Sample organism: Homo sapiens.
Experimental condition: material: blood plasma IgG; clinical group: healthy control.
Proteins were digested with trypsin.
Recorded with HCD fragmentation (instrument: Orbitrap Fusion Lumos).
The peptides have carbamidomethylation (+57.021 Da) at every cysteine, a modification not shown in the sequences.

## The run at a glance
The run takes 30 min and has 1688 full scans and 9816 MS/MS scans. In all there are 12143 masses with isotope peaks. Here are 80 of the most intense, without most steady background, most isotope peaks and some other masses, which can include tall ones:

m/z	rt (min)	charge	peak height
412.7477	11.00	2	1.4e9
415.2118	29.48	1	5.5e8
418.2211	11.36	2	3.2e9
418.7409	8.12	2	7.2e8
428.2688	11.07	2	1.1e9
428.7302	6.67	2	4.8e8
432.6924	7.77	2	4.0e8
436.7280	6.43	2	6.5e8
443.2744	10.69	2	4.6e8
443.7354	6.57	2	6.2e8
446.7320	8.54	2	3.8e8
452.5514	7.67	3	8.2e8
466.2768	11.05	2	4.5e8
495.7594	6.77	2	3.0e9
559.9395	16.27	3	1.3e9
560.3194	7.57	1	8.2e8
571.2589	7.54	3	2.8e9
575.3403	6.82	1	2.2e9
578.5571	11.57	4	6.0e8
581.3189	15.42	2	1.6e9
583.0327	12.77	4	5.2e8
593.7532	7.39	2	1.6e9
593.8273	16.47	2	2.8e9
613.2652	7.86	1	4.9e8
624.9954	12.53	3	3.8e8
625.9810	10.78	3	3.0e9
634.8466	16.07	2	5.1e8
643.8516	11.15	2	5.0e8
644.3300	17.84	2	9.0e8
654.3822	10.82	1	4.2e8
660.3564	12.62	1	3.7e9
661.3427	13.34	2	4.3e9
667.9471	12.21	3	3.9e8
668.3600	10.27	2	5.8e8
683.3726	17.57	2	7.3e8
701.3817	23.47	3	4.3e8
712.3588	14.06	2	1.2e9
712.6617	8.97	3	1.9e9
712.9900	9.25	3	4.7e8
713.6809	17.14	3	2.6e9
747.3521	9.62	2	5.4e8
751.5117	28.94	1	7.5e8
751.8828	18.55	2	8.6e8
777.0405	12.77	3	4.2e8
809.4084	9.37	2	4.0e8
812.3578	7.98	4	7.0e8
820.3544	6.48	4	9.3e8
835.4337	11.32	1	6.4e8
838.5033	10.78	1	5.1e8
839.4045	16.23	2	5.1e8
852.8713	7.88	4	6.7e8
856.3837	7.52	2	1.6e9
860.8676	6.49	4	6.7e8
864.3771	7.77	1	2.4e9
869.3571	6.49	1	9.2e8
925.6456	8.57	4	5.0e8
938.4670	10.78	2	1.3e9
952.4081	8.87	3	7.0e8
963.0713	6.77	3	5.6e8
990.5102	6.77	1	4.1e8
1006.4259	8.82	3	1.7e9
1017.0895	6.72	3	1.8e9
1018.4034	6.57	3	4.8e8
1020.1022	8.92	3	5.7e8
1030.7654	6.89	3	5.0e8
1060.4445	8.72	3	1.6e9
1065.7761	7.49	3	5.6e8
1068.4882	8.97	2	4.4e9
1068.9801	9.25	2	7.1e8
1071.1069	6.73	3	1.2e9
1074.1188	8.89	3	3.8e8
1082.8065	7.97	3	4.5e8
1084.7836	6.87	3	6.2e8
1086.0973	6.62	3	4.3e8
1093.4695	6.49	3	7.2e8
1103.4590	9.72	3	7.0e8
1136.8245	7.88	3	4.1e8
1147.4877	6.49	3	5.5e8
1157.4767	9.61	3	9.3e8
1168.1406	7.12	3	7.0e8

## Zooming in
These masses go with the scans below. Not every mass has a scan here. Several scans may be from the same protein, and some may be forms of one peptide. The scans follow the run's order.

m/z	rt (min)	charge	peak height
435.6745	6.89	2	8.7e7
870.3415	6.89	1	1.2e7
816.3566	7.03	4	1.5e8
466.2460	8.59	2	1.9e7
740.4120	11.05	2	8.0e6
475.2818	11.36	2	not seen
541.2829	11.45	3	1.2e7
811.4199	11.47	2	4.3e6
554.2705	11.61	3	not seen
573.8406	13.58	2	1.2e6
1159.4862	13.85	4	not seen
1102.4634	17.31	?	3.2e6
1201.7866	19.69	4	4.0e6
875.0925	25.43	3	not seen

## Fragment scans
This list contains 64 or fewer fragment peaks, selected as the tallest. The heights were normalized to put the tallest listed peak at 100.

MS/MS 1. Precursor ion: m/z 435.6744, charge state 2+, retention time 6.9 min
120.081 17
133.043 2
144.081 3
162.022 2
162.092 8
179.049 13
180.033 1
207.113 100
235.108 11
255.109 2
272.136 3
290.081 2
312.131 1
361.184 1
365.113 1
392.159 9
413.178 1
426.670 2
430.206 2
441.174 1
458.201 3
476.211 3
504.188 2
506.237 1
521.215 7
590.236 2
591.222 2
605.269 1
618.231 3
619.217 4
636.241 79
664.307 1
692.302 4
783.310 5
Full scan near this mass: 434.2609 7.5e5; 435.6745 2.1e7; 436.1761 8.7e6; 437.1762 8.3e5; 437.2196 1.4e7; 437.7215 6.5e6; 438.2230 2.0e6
Top hit: SFN(+0.98)RGEC
Reliability: 99%
Source protein: Immunoglobulin kappa light chain (P0DOX7) (or a close relative)
Ion assignments: 179.049 y_1, 365.113 y_3, 521.215 y_4, 636.241 y_5, 783.310 y_6, 392.159 y_6++, 235.108 b_2, 506.237 b_4, 692.302 b_6, 290.081 y_2-H2O, 504.188 y_4-NH3, 618.231 y_5-H2O, 619.217 y_5-NH3, 207.113 a_2, 664.307 a_6, 426.670 precursor-H2O++, 272.136 internal N(+0.98)R, 458.201 internal N(+0.98)RGE, 120.081 F immonium, 133.043 C(cam) immonium

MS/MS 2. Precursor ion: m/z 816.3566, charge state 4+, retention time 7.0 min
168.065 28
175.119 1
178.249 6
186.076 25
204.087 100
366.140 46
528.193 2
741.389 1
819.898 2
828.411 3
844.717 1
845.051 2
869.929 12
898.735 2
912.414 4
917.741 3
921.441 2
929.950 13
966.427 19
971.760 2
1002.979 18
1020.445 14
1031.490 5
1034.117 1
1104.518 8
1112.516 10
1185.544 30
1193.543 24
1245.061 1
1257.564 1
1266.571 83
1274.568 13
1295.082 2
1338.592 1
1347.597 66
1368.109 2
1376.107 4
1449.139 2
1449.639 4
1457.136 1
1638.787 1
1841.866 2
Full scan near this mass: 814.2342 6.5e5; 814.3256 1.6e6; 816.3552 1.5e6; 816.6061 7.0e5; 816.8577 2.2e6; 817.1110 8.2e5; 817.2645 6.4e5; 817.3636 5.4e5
Top hit: not identified

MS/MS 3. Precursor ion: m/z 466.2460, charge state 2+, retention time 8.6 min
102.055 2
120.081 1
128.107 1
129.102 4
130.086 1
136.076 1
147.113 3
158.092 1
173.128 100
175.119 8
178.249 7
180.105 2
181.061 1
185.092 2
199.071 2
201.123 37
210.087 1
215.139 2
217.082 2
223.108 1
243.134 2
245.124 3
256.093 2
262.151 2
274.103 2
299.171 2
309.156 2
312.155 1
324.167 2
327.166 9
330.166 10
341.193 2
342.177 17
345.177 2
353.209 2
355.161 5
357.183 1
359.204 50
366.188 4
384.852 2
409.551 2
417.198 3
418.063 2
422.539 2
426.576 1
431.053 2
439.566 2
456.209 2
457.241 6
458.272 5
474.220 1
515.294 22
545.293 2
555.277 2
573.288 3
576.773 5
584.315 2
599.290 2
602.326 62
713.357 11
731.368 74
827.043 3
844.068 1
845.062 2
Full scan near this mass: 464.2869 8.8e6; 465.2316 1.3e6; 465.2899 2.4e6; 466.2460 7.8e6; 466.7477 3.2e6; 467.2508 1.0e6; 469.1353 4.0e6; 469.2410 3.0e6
Top hit: SLESGVPSR
Reliability: 99%
Source protein: Immunoglobulin kappa light chain (P0DOX7) (or a close relative)
Ion assignments: 175.119 y_1, 262.151 y_2, 359.204 y_3, 458.272 y_4, 515.294 y_5, 602.326 y_6, 731.368 y_7, 366.188 y_7++, 201.123 b_2, 330.166 b_3, 417.198 b_4, 474.220 b_5, 573.288 b_6, 158.092 y_1-NH3, 245.124 y_2-NH3, 341.193 y_3-H2O, 342.177 y_3-NH3, 584.315 y_6-H2O, 713.357 y_7-H2O, 357.183 y_7-H2O++, 312.155 b_3-H2O, 456.209 b_5-H2O, 555.277 b_6-H2O, 173.128 a_2, 545.293 a_6, 457.241 precursor-H2O++, 185.092 internal PS, 199.071 internal ES-H2O, 215.139 internal LE-CO, 217.082 internal ES, 243.134 internal LE, 256.093 internal ESG-H2O, 274.103 internal ESG, 102.055 E immonium

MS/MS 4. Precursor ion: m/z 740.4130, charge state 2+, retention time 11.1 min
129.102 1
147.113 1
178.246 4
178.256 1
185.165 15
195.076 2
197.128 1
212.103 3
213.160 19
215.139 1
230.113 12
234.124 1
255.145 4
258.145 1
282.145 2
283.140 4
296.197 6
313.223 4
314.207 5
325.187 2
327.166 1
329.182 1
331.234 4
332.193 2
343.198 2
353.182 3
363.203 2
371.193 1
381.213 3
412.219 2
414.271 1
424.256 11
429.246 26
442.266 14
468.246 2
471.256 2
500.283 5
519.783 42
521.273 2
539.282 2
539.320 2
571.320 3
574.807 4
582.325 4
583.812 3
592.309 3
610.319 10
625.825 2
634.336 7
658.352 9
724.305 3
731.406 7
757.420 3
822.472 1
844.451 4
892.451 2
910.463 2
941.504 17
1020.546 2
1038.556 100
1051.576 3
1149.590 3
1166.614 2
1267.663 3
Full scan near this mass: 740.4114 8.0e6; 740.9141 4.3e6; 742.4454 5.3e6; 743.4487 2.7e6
Top hit: VLTQPPSVSAAPGQK
Reliability: 99%
Source protein: Immunoglobulin lambda variable 1-51 (IGLV1-51, P01701)
Ion assignments: 147.113 y_1, 332.193 y_3, 429.246 y_4, 500.283 y_5, 571.320 y_6, 658.352 y_7, 757.420 y_8, 844.451 y_9, 941.504 y_10, 471.256 y_10++, 1038.556 y_11, 519.783 y_11++, 1166.614 y_12, 583.812 y_12++, 1267.663 y_13, 634.336 y_13++, 213.160 b_2, 314.207 b_3, 442.266 b_4, 539.320 b_5, 822.472 b_8, 1051.576 b_11, 129.102 y_1-H2O, 258.145 y_2-NH3, 412.219 y_4-NH3, 1020.546 y_11-H2O, 1149.590 y_12-NH3, 574.807 y_12-H2O++, 625.825 y_13-NH3++, 296.197 b_3-H2O, 424.256 b_4-H2O, 185.165 a_2, 414.271 a_4, 731.406 precursor-H2O++, 197.128 internal LT-H2O, 212.103 internal TQ-H2O, 215.139 internal LT, 230.113 internal TQ, 282.145 internal PPS, 283.140 internal PGQ, 325.187 internal LTQ-H2O, 327.166 internal TQP, 329.182 internal VSAA, 343.198 internal LTQ, 371.193 internal PSVS, 381.213 internal PPSV, 468.246 internal PPSVS, 539.282 internal PPSVSA

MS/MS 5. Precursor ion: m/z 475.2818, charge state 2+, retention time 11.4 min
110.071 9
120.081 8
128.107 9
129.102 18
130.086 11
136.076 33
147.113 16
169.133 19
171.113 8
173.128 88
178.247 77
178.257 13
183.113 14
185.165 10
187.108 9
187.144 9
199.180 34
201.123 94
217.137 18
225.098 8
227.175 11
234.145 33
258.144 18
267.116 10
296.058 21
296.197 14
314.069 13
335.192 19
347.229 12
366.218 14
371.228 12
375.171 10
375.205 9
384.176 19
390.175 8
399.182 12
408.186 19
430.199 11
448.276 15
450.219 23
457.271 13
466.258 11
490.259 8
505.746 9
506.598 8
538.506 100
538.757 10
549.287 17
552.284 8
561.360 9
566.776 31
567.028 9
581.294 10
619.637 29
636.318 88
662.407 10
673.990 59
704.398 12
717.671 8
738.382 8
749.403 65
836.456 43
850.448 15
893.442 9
Top hit: LSSTLTLSK
Reliability: 99%
Source protein: Immunoglobulin kappa light chain (P0DOX7) (or a close relative)
Ion assignments: 147.113 y_1, 234.145 y_2, 347.229 y_3, 448.276 y_4, 561.360 y_5, 662.407 y_6, 201.123 b_2, 129.102 y_1-H2O, 130.086 y_1-NH3, 366.218 y_7-H2O++, 183.113 b_2-H2O, 173.128 a_2

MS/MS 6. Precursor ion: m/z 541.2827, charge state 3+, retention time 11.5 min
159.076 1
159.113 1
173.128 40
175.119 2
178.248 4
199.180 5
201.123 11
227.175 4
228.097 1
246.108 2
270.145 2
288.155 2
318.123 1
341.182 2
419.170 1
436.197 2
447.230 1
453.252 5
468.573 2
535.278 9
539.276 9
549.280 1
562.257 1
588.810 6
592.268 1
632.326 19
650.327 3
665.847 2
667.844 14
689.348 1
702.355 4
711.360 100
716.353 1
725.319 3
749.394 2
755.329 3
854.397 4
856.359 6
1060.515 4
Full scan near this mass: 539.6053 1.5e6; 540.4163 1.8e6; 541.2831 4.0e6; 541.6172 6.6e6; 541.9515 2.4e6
Top hit: SLSASVGDRVTITCR
Reliability: 99%
Source protein: Immunoglobulin kappa variable 1-39 (IGKV1-39, P01597) (or a close relative)
Ion assignments: 175.119 y_1, 436.197 y_3, 549.280 y_4, 650.327 y_5, 749.394 y_6, 453.252 y_7++, 539.276 y_9++, 588.810 y_10++, 632.326 y_11++, 667.844 y_12++, 711.360 y_13++, 201.123 b_2, 288.155 b_3, 318.123 y_2-NH3, 419.170 y_3-NH3, 1060.515 y_9-NH3, 702.355 y_13-H2O++, 270.145 b_3-H2O, 341.182 b_4-H2O, 173.128 a_2, 535.278 precursor-H2O+++, 159.076 internal SA, 228.097 internal SAS-H2O, 246.108 internal SAS

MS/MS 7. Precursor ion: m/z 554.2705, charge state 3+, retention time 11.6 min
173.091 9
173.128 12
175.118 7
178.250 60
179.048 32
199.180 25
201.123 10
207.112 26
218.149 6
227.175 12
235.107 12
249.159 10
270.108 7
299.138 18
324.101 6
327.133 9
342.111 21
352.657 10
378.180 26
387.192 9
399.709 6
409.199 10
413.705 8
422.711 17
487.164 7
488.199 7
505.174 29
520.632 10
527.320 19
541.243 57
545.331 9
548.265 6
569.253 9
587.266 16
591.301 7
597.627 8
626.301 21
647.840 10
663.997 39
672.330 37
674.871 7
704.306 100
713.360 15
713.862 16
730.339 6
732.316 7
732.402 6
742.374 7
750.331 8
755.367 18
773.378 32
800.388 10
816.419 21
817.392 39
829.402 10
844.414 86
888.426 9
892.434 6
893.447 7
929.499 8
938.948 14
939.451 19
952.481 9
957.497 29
Top hit: SLRAEDTALYYCAK
Reliability: 99%
Source protein: Immunoglobulin heavy variable 3-43D (IGHV3-43D, P0DP04) (or a close relative)
Ion assignments: 218.149 y_2, 378.180 y_3, 541.243 y_4, 704.306 y_5, 352.657 y_5++, 817.392 y_6, 409.199 y_6++, 888.426 y_7, 201.123 b_2, 672.330 b_6, 773.378 b_7, 387.192 b_7++, 844.414 b_8, 422.711 b_8++, 957.497 b_9, 755.367 b_7-H2O, 413.705 b_8-H2O++, 173.128 a_2, 816.419 a_8, 929.499 a_9, 548.265 precursor-H2O+++, 173.091 internal TA, 299.138 internal YY-CO, 324.101 internal YC, 327.133 internal YY, 487.164 internal YYC

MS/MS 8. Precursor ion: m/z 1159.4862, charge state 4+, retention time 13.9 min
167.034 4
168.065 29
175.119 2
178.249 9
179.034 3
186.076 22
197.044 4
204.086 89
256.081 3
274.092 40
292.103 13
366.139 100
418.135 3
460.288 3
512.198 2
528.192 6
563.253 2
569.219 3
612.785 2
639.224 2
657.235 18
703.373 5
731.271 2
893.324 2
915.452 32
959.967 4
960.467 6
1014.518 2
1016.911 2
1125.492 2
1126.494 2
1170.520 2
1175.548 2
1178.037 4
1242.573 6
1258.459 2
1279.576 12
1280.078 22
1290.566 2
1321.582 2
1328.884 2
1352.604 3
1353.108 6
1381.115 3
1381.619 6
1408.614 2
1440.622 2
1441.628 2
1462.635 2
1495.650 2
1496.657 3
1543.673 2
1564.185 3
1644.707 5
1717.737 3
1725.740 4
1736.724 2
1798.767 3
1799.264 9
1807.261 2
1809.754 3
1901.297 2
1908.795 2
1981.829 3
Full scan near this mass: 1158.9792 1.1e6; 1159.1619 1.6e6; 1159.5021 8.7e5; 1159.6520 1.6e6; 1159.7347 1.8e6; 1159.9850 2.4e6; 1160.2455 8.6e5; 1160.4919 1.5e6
Top hit: GLTFQQNASSM(+15.99)CVPDQDTAIR, glycosylated (about 2280 Da of glycan, composition uncertain)
Reliability: 90%
Source protein: Immunoglobulin heavy constant mu (IGHM, P01871) (or a close relative)
Ion assignments: 175.119 y_1, 460.288 y_4, 703.373 y_6, 915.452 y_8, 1014.518 y_9, 1321.582 y_11, 1408.614 y_12, 1495.650 y_13, 1440.622 b_13, 168.065 oxonium HexNAc-2H2O, 186.076 oxonium HexNAc-H2O, 204.086 oxonium HexNAc, 366.139 oxonium HexHexNAc, 512.198 oxonium HexHexNAcFuc, 528.192 oxonium Hex2HexNAc, 1178.037 Y0++, 1279.576 Y1++, 1352.604 Y1+Fuc++, 1381.115 Y2++, 1280.078 Y1++ isotope, 1353.108 Y1+Fuc++ isotope, 1381.619 Y2++ isotope, 1441.628 b_13 isotope, 1496.657 y_13 isotope

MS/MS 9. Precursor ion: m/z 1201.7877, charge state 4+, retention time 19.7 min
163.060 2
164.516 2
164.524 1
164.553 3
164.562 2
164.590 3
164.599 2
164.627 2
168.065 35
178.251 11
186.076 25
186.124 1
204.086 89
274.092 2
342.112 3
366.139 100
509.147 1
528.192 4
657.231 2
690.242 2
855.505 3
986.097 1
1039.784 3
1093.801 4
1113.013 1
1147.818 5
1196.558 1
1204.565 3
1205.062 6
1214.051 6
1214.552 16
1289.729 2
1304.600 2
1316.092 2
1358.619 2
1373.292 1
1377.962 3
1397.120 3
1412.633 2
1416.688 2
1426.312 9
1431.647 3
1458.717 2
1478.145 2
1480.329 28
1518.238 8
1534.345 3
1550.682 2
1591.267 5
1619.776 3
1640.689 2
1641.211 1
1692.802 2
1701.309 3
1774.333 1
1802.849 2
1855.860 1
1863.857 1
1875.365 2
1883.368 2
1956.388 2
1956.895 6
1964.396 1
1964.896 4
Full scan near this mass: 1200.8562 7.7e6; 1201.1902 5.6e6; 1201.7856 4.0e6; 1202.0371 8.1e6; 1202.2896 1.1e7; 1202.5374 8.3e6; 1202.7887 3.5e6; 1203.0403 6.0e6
Top hit: unassigned

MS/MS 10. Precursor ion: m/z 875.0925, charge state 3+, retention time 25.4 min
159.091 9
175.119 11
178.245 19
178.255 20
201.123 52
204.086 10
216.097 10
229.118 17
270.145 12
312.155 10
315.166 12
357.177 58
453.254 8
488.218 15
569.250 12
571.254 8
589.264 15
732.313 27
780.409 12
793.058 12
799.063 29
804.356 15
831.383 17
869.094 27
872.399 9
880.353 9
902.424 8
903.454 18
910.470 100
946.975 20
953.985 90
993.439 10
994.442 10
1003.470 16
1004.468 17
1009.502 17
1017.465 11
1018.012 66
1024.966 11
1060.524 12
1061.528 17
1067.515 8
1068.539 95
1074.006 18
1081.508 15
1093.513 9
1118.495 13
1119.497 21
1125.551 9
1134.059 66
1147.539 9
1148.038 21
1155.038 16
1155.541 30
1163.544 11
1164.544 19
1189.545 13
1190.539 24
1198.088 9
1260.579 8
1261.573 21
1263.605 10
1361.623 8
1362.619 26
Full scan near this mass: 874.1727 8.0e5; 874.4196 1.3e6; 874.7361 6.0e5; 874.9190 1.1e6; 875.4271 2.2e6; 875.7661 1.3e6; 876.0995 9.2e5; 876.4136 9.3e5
Top hit: NTLYLQMNNLRAEGTAVYYCAR with an M+2 precursor
Reliability: 55%
Also possible: NTLYLQMNN(+0.98)LRAEGTAVYYCAR with an M+1 precursor (prob. 15%); NTLYLQMN(+0.98)NLRAEGTAVYYCAR with an M+1 precursor (prob. 15%); NTLYLQ(+0.98)MNNLRAEGTAVYYCAR with an M+1 precursor (prob. 5%)
Deamidation and a 13C precursor both add about 1 Da.
Source protein: Probable non-functional immunoglobulin heavy variable 3-38 (IGHV3-38, A0A0C4DH36)
Ion assignments, assuming the first: 175.119 y_1, 569.250 y_4, 732.313 y_5, 831.383 y_6, 902.424 y_7, 1003.470 y_8, 1189.545 y_10, 1260.579 y_11, 216.097 b_2, 312.155 b_3-NH3, 1018.012 b_18-H2O++, 1004.468 y_8 isotope, 1190.539 y_10 isotope, 1261.573 y_11 isotope
Likely interfering peptide: DIQMTQSPSTLSASVGDRVTITCR [z=3] - 229.118 b_2, 357.177 b_3, 488.218 b_4, 589.264 b_5, 804.356 b_7

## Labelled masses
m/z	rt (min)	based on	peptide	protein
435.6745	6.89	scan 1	SFN(+0.98)RGEC	Immunoglobulin kappa light chain (P0DOX7) (or a close relative)
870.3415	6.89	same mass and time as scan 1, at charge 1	SFN(+0.98)RGEC	Immunoglobulin kappa light chain (P0DOX7) (or a close relative)
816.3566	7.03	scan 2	no label	-
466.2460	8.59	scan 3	SLESGVPSR	Immunoglobulin kappa light chain (P0DOX7) (or a close relative)
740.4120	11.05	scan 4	VLTQPPSVSAAPGQK	IGLV1-51
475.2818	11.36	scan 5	LSSTLTLSK	Immunoglobulin kappa light chain (P0DOX7) (or a close relative)
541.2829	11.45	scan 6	SLSASVGDRVTITCR	IGKV1-39 (or a close relative)
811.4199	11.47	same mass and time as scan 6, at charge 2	SLSASVGDRVTITCR	IGKV1-39 (or a close relative)
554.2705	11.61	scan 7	SLRAEDTALYYCAK	IGHV3-43D (or a close relative)
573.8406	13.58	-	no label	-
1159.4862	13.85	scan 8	GLTFQQNASSM(+15.99)CVPDQDTAIR plus an N-glycan near 2280 Da; its composition is open	IGHM (or a close relative)
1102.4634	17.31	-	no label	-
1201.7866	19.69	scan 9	no label	-
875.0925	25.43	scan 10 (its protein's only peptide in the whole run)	NTLYLQMNNLRAEGTAVYYCAR with an M+2 precursor (uncertain)	IGHV3-38 (rests on one peptide)

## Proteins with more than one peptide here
- Scans 1, 3 and 5: 3 peptides of Immunoglobulin kappa light chain (P0DOX7). These scans cover residues 53-61, 175-183 and 208-214 of its 214 residues. Each could also come from a close relative.